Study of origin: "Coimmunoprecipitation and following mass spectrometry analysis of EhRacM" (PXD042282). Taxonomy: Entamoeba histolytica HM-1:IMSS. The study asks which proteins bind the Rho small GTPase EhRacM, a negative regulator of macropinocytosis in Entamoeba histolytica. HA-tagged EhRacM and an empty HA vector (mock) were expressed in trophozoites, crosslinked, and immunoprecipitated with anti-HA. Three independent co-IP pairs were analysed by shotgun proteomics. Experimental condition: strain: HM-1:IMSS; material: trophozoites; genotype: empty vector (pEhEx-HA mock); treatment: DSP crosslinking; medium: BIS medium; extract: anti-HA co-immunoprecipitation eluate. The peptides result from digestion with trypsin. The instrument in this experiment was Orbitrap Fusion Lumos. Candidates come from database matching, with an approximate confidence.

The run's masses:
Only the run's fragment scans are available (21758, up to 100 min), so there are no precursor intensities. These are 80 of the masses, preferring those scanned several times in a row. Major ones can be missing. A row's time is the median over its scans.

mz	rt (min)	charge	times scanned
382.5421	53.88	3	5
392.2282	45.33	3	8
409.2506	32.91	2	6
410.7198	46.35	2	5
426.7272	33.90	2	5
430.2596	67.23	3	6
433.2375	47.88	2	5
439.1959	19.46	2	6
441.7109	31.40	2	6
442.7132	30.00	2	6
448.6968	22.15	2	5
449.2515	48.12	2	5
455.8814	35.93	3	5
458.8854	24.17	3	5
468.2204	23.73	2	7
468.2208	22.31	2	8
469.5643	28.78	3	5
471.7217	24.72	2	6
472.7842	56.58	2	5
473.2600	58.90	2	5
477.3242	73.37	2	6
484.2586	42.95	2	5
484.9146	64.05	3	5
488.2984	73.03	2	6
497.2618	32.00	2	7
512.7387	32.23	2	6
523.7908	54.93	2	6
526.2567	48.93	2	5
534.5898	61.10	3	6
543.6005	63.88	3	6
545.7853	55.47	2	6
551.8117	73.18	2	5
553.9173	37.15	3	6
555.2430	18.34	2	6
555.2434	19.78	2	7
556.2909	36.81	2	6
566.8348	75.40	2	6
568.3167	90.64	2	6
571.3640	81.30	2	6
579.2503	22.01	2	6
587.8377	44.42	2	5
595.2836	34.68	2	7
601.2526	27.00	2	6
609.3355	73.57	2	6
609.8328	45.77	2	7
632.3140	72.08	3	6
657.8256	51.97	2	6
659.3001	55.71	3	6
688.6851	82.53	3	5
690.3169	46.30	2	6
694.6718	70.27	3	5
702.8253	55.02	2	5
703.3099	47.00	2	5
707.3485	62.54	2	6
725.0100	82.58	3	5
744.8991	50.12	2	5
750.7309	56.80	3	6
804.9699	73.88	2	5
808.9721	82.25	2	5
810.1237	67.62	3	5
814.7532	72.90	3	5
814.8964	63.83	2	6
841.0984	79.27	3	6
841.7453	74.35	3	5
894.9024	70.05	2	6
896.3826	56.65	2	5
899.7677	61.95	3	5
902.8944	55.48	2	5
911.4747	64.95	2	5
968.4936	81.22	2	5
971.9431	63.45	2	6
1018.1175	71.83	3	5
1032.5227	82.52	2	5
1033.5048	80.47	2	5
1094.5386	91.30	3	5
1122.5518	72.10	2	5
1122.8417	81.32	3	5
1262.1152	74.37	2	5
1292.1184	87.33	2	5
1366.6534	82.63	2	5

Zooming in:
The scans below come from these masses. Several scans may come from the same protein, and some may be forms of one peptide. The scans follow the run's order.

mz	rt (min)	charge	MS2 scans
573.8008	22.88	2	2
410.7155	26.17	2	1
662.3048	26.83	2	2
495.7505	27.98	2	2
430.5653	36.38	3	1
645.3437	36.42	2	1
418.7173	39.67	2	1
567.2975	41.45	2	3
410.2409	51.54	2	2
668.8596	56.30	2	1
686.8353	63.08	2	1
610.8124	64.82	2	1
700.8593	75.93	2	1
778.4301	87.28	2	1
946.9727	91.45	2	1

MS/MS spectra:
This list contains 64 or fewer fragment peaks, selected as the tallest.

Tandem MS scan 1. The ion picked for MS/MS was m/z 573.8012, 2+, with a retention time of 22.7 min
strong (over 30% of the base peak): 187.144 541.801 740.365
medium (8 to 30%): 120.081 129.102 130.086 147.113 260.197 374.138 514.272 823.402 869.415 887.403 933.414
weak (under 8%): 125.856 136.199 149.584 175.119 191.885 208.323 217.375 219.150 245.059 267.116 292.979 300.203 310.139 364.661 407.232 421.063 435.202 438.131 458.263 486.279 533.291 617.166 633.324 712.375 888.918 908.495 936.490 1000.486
Ranking: {"RGGAATPEM[Oxidation]LK": "moderate"}
Source protein: Calcium-regulated actin-bundling protein C-terminal domain-containing protein (EHI_103860, C4LVM8), if the peptide is right
Annotated peaks: 129.10 is y1-H2O, 130.09 is y1-NH3, 147.11 is y1, 260.20 is y2, 374.14 is internal-PEM[Oxidation], 407.23 is y3, 435.20 is b9-H2O 2+, 486.28 is a6, 514.27 is b6, 541.80 is precursor-CH4SO 2+, 633.32 is y5, 712.38 is a8, 740.37 is b8, 823.40 is b9-CH4SO, 887.40 is b9, 936.49 is b10-CH4SO, 1000.49 is b10

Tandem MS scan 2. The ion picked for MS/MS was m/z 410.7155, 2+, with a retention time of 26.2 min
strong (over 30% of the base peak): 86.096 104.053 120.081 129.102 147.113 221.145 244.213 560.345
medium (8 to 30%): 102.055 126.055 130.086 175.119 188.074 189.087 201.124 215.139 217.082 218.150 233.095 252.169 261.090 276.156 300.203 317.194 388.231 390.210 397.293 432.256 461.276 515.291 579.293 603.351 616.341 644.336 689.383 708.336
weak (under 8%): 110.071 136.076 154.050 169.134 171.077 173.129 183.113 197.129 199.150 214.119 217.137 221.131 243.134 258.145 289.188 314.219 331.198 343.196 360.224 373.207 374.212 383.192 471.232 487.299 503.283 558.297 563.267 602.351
Ranking: {"MEVTAAAK": "very strong"}
Source protein: Calcium-regulated actin-bundling protein C-terminal domain-containing protein (EHI_103860, C4LVM8)
Annotated peaks: 102.06 is imm E, 104.05 is imm M, 129.10 is y1-H2O, 130.09 is y1-NH3, 147.11 is y1, 201.12 is y2-NH3, 214.12 is internal-AAA, 218.15 is y2, 233.10 is a2, 261.09 is b2, 289.19 is y3, 343.20 is y4-NH3, 360.22 is y4, 461.28 is y5, 560.35 is y6, 689.38 is y7

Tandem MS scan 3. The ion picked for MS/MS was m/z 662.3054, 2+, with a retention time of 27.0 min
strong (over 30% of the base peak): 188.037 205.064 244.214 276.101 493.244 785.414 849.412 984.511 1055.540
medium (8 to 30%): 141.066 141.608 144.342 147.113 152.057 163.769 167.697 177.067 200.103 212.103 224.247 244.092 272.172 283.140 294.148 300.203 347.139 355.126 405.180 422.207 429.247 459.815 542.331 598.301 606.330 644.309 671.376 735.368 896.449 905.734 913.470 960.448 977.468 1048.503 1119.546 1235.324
Ranking: {"GM[Oxidation]AAQNELAQM[Oxidation]K": "very strong"}
Source protein: Calcium-regulated actin-bundling protein C-terminal domain-containing protein (EHI_103860, C4LVM8)
Annotated peaks: 141.07 is b2-CH4SO, 147.11 is y1, 177.07 is a2, 200.10 is internal-AQ, 205.06 is b2, 212.10 is b3-CH4SO, 244.09 is internal-NE, 276.10 is b3, 283.14 is b4-CH4SO, 294.15 is y2, 347.14 is b4, 405.18 is y3-NH3, 422.21 is y3, 429.25 is y4-CH4SO, 493.24 is y4, 542.33 is y5-CH4SO, 606.33 is y5, 671.38 is y6-CH4SO, 735.37 is y6, 785.41 is y7-CH4SO, 849.41 is y7, 913.47 is y8-CH4SO, 960.45 is y8-NH3, 977.47 is y8, 984.51 is y9-CH4SO, 1048.50 is y9, 1119.55 is y10

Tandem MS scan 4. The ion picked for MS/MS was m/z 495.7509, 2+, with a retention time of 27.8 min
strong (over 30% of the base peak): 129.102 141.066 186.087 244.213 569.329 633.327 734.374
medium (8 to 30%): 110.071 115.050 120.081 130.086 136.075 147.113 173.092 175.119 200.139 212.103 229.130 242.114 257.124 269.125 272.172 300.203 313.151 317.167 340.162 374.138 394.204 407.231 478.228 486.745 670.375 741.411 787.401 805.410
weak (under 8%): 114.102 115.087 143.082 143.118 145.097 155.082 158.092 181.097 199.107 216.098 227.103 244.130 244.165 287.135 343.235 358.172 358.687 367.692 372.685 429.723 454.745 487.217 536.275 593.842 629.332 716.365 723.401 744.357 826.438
Ranking: {"GGAATPEM[Oxidation]LK": "very strong"}
Source protein: Calcium-regulated actin-bundling protein C-terminal domain-containing protein (EHI_103860, C4LVM8)
Annotated peaks: 115.05 is b2, 115.09 is internal-AA-CO, 129.10 is y1-H2O, 130.09 is y1-NH3, 143.08 is internal-AA, 145.10 is internal-AT-CO, 147.11 is y1, 155.08 is internal-AT-H2O, 158.09 is a3, 173.09 is internal-AT, 181.10 is internal-TP-H2O, 186.09 is b3, 199.11 is internal-TP, 227.10 is internal-PE, 229.13 is a4, 244.13 is internal-AAT, 257.12 is b4, 317.17 is y5 2+, 340.16 is b5-H2O, 343.24 is y3-CH4SO, 358.17 is b5, 358.69 is y6-H2O 2+, 367.69 is y6 2+, 374.14 is internal-PEM[Oxidation], 394.20 is y7-H2O 2+, 407.23 is y3, 429.72 is y8-H2O 2+, 486.75 is precursor-H2O 2+, 536.28 is y4, 569.33 is y5-CH4SO, 633.33 is y5, 670.38 is y6-CH4SO, 716.37 is y6-H2O, 734.37 is y6, 741.41 is y7-CH4SO, 787.40 is y7-H2O, 805.41 is y7

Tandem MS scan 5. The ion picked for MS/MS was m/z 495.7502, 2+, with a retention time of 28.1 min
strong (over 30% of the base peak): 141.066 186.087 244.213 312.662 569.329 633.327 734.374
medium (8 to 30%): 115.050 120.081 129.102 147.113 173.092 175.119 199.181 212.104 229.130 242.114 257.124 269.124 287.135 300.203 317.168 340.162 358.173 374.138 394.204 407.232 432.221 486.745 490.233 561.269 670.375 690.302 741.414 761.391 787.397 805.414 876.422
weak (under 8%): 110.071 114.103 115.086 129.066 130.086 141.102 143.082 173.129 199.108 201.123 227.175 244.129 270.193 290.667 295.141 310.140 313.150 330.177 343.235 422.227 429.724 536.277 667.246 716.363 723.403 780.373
The same precursor as scan 4 and at about the same time. Shared peaks include that scan's b5, y1, y3, y4, y5, y5 2+, y6 and y7.
Ranking: {"GGAATPEM[Oxidation]LK": "very strong"}
Source protein: Calcium-regulated actin-bundling protein C-terminal domain-containing protein (EHI_103860, C4LVM8)
Annotated peaks: 115.05 is b2, 115.09 is internal-AA-CO, 129.07 is internal-GA, 129.10 is y1-H2O, 130.09 is y1-NH3, 143.08 is internal-AA, 147.11 is y1, 173.09 is internal-AT, 186.09 is b3, 199.11 is internal-TP, 229.13 is a4, 244.13 is internal-AAT, 257.12 is b4, 317.17 is y5 2+, 330.18 is a5, 340.16 is b5-H2O, 343.24 is y3-CH4SO, 358.17 is b5, 374.14 is internal-PEM[Oxidation], 394.20 is y7-H2O 2+, 407.23 is y3, 429.72 is y8-H2O 2+, 486.75 is precursor-H2O 2+, 536.28 is y4, 569.33 is y5-CH4SO, 633.33 is y5, 670.38 is y6-CH4SO, 716.36 is y6-H2O, 734.37 is y6, 741.41 is y7-CH4SO, 787.40 is y7-H2O, 805.41 is y7

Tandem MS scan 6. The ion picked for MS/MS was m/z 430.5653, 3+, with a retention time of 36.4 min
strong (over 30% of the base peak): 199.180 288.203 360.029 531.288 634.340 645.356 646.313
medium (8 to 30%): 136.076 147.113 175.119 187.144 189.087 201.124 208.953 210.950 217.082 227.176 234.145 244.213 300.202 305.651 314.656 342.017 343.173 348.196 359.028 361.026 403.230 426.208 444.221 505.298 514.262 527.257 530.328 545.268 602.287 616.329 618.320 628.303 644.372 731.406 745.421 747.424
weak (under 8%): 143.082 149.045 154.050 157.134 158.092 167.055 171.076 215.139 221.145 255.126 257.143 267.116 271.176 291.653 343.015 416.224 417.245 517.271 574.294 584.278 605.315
Ranking: {"RGETTTIQDLR": "very strong"}
Source protein: Calcium-regulated actin-bundling protein C-terminal domain-containing protein (EHI_103860, C4LVM8)
Annotated peaks: 158.09 is y1-NH3, 175.12 is y1, 187.14 is internal-TI-CO, 215.14 is internal-TI, 257.14 is y4-H2O 2+, 271.18 is y2-NH3, 288.20 is y2, 314.66 is b6-H2O 2+, 343.17 is b3, 403.23 is y3, 416.22 is a4, 426.21 is b4-H2O, 444.22 is b4, 514.26 is y4-NH3, 517.27 is a5, 527.26 is b5-H2O, 531.29 is y4, 545.27 is b5, 618.32 is a6, 628.30 is b6-H2O, 644.37 is y5, 646.31 is b6, 745.42 is y6

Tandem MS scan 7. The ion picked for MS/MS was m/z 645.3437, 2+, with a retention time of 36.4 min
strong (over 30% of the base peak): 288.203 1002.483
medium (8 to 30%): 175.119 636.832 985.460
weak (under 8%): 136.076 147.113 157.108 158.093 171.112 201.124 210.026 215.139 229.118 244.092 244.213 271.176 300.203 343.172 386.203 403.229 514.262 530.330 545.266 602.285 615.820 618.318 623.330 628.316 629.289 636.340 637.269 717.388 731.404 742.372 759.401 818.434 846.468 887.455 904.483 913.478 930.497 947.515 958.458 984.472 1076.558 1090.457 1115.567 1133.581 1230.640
Same neutral mass as scan 6, at another charge and at about the same time. Shared peaks include that scan's b3, b5, y1, y2 and y3.
Ranking: {"RGETTTIQDLR": "very strong"}
Source protein: Calcium-regulated actin-bundling protein C-terminal domain-containing protein (EHI_103860, C4LVM8)
Annotated peaks: 157.11 is y1-H2O, 158.09 is y1-NH3, 175.12 is y1, 201.12 is internal-DL-CO, 215.14 is internal-TI, 229.12 is internal-DL, 244.09 is internal-QD, 271.18 is y2-NH3, 288.20 is y2, 343.17 is b3, 386.20 is y3-NH3, 403.23 is y3, 514.26 is y4-NH3, 545.27 is b5, 629.29 is b6-NH3, 636.34 is precursor-H2O 2+, 636.83 is precursor-NH3 2+, 731.40 is a7, 742.37 is b7-NH3, 759.40 is b7, 846.47 is y7, 887.46 is b8, 947.52 is y8, 984.47 is b9-H2O, 985.46 is b9-NH3, 1002.48 is b9, 1076.56 is y9, 1115.57 is b10, 1133.58 is y10

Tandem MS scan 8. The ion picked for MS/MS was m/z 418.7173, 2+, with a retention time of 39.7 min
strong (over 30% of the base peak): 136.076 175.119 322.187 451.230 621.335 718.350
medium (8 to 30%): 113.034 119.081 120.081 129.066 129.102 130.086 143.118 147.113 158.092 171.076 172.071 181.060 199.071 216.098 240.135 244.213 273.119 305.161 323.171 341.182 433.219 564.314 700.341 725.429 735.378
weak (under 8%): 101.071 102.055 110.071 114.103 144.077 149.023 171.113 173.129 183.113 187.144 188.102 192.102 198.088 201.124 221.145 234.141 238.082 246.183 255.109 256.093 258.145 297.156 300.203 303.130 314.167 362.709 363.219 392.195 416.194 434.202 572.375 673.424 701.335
Ranking: {"TNGIEFR": "very strong"}
Source protein: Calcium-regulated actin-bundling protein C-terminal domain-containing protein (EHI_103860, C4LVM8)
Annotated peaks: 102.06 is imm E, 120.08 is imm F, 143.12 is internal-GI-CO, 144.08 is internal-NG-CO, 158.09 is y1-NH3, 171.11 is internal-GI, 172.07 is internal-NG, 175.12 is y1, 188.10 is a2, 198.09 is b2-H2O, 199.07 is b2-NH3, 216.10 is b2, 255.11 is b3-H2O, 256.09 is b3-NH3, 273.12 is b3, 305.16 is y2-NH3, 322.19 is y2, 433.22 is y3-H2O, 434.20 is y3-NH3, 451.23 is y3, 564.31 is y4, 621.34 is y5, 718.35 is y6-NH3, 735.38 is y6

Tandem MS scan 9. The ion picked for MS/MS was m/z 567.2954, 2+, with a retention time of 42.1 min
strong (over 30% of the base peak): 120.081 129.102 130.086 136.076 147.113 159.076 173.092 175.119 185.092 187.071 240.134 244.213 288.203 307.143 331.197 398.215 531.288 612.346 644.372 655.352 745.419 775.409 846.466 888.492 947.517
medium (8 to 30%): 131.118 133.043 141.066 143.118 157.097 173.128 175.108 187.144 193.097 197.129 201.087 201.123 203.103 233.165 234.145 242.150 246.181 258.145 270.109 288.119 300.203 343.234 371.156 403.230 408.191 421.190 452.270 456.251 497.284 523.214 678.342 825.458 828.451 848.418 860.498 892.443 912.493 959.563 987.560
Compared with scan 7, the neutral mass is about 156.10 Da lighter. Recurring here: that scan's y1, y2, y3, y7 and y8. Moved by the same mass: scan 7's b3 to 187.07 (b2 here).
Ranking: {"GETTTIQDLR": "very strong"}
Source protein: Calcium-regulated actin-bundling protein C-terminal domain-containing protein (EHI_103860, C4LVM8)
Annotated peaks: 159.08 is a2, 175.12 is y1, 187.07 is b2, 270.11 is b3-H2O, 288.12 is b3, 288.20 is y2, 371.16 is b4-H2O, 403.23 is y3, 531.29 is y4, 644.37 is y5, 745.42 is y6, 828.45 is y7-H2O, 846.47 is y7, 947.52 is y8

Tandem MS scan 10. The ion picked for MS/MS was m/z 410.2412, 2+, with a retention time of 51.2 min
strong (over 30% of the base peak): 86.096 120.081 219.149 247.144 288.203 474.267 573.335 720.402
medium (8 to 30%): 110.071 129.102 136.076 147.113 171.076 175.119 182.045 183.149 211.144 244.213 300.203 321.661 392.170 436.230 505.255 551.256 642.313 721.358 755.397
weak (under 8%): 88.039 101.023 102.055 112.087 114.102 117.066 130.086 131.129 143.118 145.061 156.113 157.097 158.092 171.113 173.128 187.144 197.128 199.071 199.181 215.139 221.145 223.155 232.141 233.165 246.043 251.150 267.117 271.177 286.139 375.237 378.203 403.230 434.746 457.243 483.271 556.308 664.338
Ranking: {"VFVADLR": "very strong"}
Source protein: Uncharacterized protein (EHI_166360, C4M7E3)
Annotated peaks: 86.10 is imm L/I, 88.04 is imm D, 112.09 is imm R-NH3, 120.08 is imm F, 143.12 is internal-VA-CO, 158.09 is y1-NH3, 171.11 is internal-VA, 175.12 is y1, 219.15 is a2, 247.14 is b2, 271.18 is y2-NH3, 286.14 is internal-VAD, 288.20 is y2, 403.23 is y3, 457.24 is y4-NH3, 474.27 is y4, 556.31 is y5-NH3, 573.34 is y5, 720.40 is y6
Further peaks fit a co-eluting peptide: DM[Oxidation]PLLHIC[Carbamidomethyl]GR/3 at m/z 409.87, with 232.14 is y2, 392.17 is y3, 505.26 is y4, 642.31 is y5, 755.40 is y6

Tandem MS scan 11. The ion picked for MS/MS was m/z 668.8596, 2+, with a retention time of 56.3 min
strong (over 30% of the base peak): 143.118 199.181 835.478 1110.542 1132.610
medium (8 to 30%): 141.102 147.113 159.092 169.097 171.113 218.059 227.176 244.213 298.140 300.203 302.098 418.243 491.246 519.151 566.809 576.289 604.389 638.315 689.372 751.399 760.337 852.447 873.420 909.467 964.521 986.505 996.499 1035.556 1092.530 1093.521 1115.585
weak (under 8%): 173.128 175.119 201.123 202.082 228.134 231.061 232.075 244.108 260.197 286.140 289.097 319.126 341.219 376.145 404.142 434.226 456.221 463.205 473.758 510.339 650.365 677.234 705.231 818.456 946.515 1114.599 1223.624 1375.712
Ranking: {"IINSGTIFGGTEK": "very strong"}
Source protein: Uncharacterized protein (EHI_166360, C4M7E3)
Annotated peaks: 147.11 is y1, 199.18 is a2, 227.18 is b2, 341.22 is b3, 434.23 is y4, 491.25 is y5, 638.32 is y6, 751.40 is y7, 852.45 is y8, 909.47 is y9, 996.50 is y10, 1092.53 is y11-H2O, 1093.52 is y11-NH3, 1110.54 is y11, 1223.62 is y12
Further peaks fit a co-eluting peptide: AVDDAC[Carbamidomethyl]GWPAEPNNHLLK/3 at m/z 669.65, with 171.11 is b2, 260.20 is y2, 286.14 is b3, 510.34 is y4, 835.48 is y7, 964.52 is y8, 1035.56 is y9, 1132.61 is y10, 1375.71 is y12

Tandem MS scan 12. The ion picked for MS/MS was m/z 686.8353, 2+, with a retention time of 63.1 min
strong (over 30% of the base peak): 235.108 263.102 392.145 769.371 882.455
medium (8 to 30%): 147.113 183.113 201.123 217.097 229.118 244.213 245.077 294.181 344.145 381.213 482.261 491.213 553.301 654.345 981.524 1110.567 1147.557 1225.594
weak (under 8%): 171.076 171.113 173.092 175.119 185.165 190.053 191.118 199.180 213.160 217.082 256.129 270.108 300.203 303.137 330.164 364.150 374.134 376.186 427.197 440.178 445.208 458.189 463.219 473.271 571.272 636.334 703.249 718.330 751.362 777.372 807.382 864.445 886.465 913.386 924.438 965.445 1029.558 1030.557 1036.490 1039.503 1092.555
Ranking: {"FDEVLDTATSFK": "very strong"}
Source protein: Calcium-regulated actin-bundling protein C-terminal domain-containing protein (EHI_103860, C4LVM8)
Annotated peaks: 147.11 is y1, 173.09 is internal-TA, 185.17 is internal-VL-CO, 201.12 is internal-EV-CO, 213.16 is internal-VL, 217.08 is internal-DT, 229.12 is internal-EV, 235.11 is a2, 245.08 is internal-DE, 263.10 is b2, 294.18 is y2, 330.16 is internal-LDT, 344.15 is internal-DEV, 364.15 is a3, 374.13 is b3-H2O, 376.19 is y7-H2O 2+, 381.21 is y3, 392.15 is b3, 463.22 is a4, 482.26 is y4, 491.21 is b4, 553.30 is y5, 636.33 is y6-H2O, 654.35 is y6, 751.36 is y7-H2O, 769.37 is y7, 864.45 is y8-H2O, 882.46 is y8, 981.52 is y9, 1092.56 is y10-H2O, 1110.57 is y10, 1225.59 is y11

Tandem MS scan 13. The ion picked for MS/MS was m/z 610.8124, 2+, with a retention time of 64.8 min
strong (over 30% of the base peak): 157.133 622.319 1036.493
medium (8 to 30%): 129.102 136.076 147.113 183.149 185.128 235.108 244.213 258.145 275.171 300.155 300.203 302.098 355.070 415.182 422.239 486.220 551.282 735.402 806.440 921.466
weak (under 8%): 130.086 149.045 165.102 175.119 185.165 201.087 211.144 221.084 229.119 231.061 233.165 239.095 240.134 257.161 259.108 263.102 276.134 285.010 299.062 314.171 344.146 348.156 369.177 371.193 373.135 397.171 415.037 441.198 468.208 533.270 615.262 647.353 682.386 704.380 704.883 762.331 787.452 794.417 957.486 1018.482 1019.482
Ranking: {"ALDDALAEFQK": "very strong"}
Source protein: Calcium-regulated actin-bundling protein C-terminal domain-containing protein (EHI_103860, C4LVM8)
Annotated peaks: 129.10 is y1-H2O, 130.09 is y1-NH3, 147.11 is y1, 157.13 is a2, 185.13 is b2, 201.09 is internal-AE, 229.12 is internal-LD, 231.06 is internal-DD, 257.16 is y2-H2O, 258.15 is y2-NH3, 275.17 is y2, 276.13 is internal-FQ, 300.16 is b3, 302.10 is internal-DDA, 314.17 is internal-LAE, 344.15 is internal-LDD, 348.16 is internal-AEF, 371.19 is internal-DALA, 397.17 is b4-H2O, 415.18 is b4, 422.24 is y3, 468.21 is b5-H2O, 486.22 is b5, 533.27 is y4-H2O, 551.28 is y4, 622.32 is y5, 735.40 is y6, 806.44 is y7, 921.47 is y8, 1018.48 is y9-H2O, 1019.48 is y9-H2O isotope, 1036.49 is y9

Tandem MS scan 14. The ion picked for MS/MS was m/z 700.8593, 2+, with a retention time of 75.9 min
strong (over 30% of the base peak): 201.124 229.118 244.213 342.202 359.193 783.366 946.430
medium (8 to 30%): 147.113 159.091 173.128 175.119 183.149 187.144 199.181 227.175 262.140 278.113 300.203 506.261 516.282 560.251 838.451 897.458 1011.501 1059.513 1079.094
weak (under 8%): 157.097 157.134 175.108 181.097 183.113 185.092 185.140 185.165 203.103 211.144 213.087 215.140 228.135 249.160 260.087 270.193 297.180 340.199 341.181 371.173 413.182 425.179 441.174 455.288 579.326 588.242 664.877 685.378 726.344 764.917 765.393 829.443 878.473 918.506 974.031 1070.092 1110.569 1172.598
Ranking: {"DLLIYGGYFPDK": "very strong"}
Source protein: Uncharacterized protein (EHI_166360, C4M7E3)
Annotated peaks: 147.11 is y1, 185.09 is internal-PD-CO, 199.18 is internal-LL-CO, 201.12 is a2, 213.09 is internal-PD, 227.18 is internal-LL, 229.12 is b2, 262.14 is y2, 278.11 is internal-YGG, 341.18 is y3-H2O, 342.20 is b3, 359.19 is y3, 425.18 is internal-GGYF, 441.17 is internal-YGGY, 455.29 is b4, 506.26 is y4, 726.34 is y6, 783.37 is y7, 946.43 is y8, 1059.51 is y9, 1172.60 is y10

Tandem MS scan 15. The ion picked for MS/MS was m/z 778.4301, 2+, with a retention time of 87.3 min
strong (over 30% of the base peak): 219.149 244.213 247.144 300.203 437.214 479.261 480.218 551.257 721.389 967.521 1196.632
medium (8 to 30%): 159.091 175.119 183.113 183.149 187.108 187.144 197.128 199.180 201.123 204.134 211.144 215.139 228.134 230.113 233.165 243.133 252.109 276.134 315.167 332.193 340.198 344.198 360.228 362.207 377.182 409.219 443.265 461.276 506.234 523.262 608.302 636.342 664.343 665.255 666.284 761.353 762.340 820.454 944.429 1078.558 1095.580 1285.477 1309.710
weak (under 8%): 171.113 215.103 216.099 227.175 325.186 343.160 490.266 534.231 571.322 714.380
Ranking: {"VFLTQFVLEFQGK": "very strong"}
Source protein: Calcium-regulated actin-bundling protein C-terminal domain-containing protein (EHI_103860, C4LVM8)
Annotated peaks: 187.11 is y2-NH3, 187.14 is internal-LT-CO, 197.13 is internal-LT-H2O, 204.13 is y2, 215.14 is internal-LT, 219.15 is a2, 230.11 is internal-TQ, 243.13 is internal-LE, 247.14 is b2, 276.13 is internal-QF, 315.17 is y3-NH3, 332.19 is y3, 344.20 is internal-FLT-H2O, 360.23 is b3, 362.21 is internal-FLT, 377.18 is internal-TQF, 443.27 is b4-H2O, 461.28 is b4, 479.26 is y4, 490.27 is internal-FLTQ, 571.32 is b5-H2O, 608.30 is y5, 721.39 is y6, 820.45 is y7, 967.52 is y8, 1078.56 is y9-NH3, 1095.58 is y9, 1196.63 is y10, 1309.71 is y11

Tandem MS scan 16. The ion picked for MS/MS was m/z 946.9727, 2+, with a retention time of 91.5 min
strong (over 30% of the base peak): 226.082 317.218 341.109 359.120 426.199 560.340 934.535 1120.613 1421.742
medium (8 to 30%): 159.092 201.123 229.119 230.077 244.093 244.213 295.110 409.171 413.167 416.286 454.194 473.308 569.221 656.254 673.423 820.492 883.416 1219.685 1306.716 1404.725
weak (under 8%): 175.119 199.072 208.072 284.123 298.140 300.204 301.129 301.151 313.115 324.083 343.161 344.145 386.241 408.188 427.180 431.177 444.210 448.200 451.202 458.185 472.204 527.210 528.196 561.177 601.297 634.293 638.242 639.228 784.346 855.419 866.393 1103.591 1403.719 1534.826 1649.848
Ranking: {"ENDIDSVWNFLSGVGLK": "very strong"}
Source protein: Signal recognition particle receptor subunit beta (EHI_000670, B1N345)
Annotated peaks: 159.09 is imm W, 201.12 is internal-LS, 226.08 is b2-H2O, 229.12 is internal-DI, 230.08 is internal-ND, 244.09 is b2, 301.13 is internal-WN, 301.15 is internal-SGVG, 317.22 is y3, 341.11 is b3-H2O, 343.16 is internal-NDI, 344.15 is internal-DID, 359.12 is b3, 416.29 is y4, 431.18 is internal-DIDS, 444.21 is a4, 448.20 is internal-WNF, 454.19 is b4-H2O, 458.19 is internal-NDID, 472.20 is b4, 473.31 is y5, 560.34 is y6, 569.22 is b5-H2O, 656.25 is b6-H2O, 673.42 is y7, 820.49 is y8, 934.54 is y9, 1103.59 is y10-NH3, 1120.61 is y10, 1219.69 is y11, 1306.72 is y12, 1403.72 is y13-H2O, 1404.73 is y13-NH3, 1421.74 is y13, 1534.83 is y14, 1649.85 is y15

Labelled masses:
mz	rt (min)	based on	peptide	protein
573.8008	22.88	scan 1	RGGAATPEM[Oxidation]LK (uncertain)	Calcium-regulated actin-bundling protein C-terminal domain-containing protein (C4LVM8), if the peptide is right
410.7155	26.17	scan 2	MEVTAAAK	Calcium-regulated actin-bundling protein C-terminal domain-containing protein (C4LVM8)
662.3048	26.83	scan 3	GM[Oxidation]AAQNELAQM[Oxidation]K	Calcium-regulated actin-bundling protein C-terminal domain-containing protein (C4LVM8)
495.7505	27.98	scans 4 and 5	GGAATPEM[Oxidation]LK	Calcium-regulated actin-bundling protein C-terminal domain-containing protein (C4LVM8)
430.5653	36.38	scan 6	RGETTTIQDLR	Calcium-regulated actin-bundling protein C-terminal domain-containing protein (C4LVM8)
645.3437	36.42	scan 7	RGETTTIQDLR	Calcium-regulated actin-bundling protein C-terminal domain-containing protein (C4LVM8)
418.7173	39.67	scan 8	TNGIEFR	Calcium-regulated actin-bundling protein C-terminal domain-containing protein (C4LVM8)
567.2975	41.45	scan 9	GETTTIQDLR	Calcium-regulated actin-bundling protein C-terminal domain-containing protein (C4LVM8)
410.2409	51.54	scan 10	VFVADLR	Uncharacterized protein (C4M7E3)
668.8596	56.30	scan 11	IINSGTIFGGTEK	Uncharacterized protein (C4M7E3)
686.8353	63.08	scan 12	FDEVLDTATSFK	Calcium-regulated actin-bundling protein C-terminal domain-containing protein (C4LVM8)
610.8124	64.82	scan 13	ALDDALAEFQK	Calcium-regulated actin-bundling protein C-terminal domain-containing protein (C4LVM8)
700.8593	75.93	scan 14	DLLIYGGYFPDK	Uncharacterized protein (C4M7E3)
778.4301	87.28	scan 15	VFLTQFVLEFQGK	Calcium-regulated actin-bundling protein C-terminal domain-containing protein (C4LVM8)
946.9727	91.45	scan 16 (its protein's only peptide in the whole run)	ENDIDSVWNFLSGVGLK	Signal recognition particle receptor subunit beta (B1N345) (rests on one peptide)

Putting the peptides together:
- Scans 2, 3, 4, 5, 6, 7, 8, 9, 12, 13 and 15: 9 peptides of Calcium-regulated actin-bundling protein C-terminal domain-containing protein (EHI_103860, C4LVM8). These scans cover residues 22-46, 68-78, 83-89, 114-134, 160-171 and 181-188 of its 248 residues. Scan 1 may belong here too.
- Scans 10, 11 and 14: 3 peptides of Uncharacterized protein (EHI_166360, C4M7E3). These scans cover residues 81-92, 175-181 and 245-257 of its 349 residues.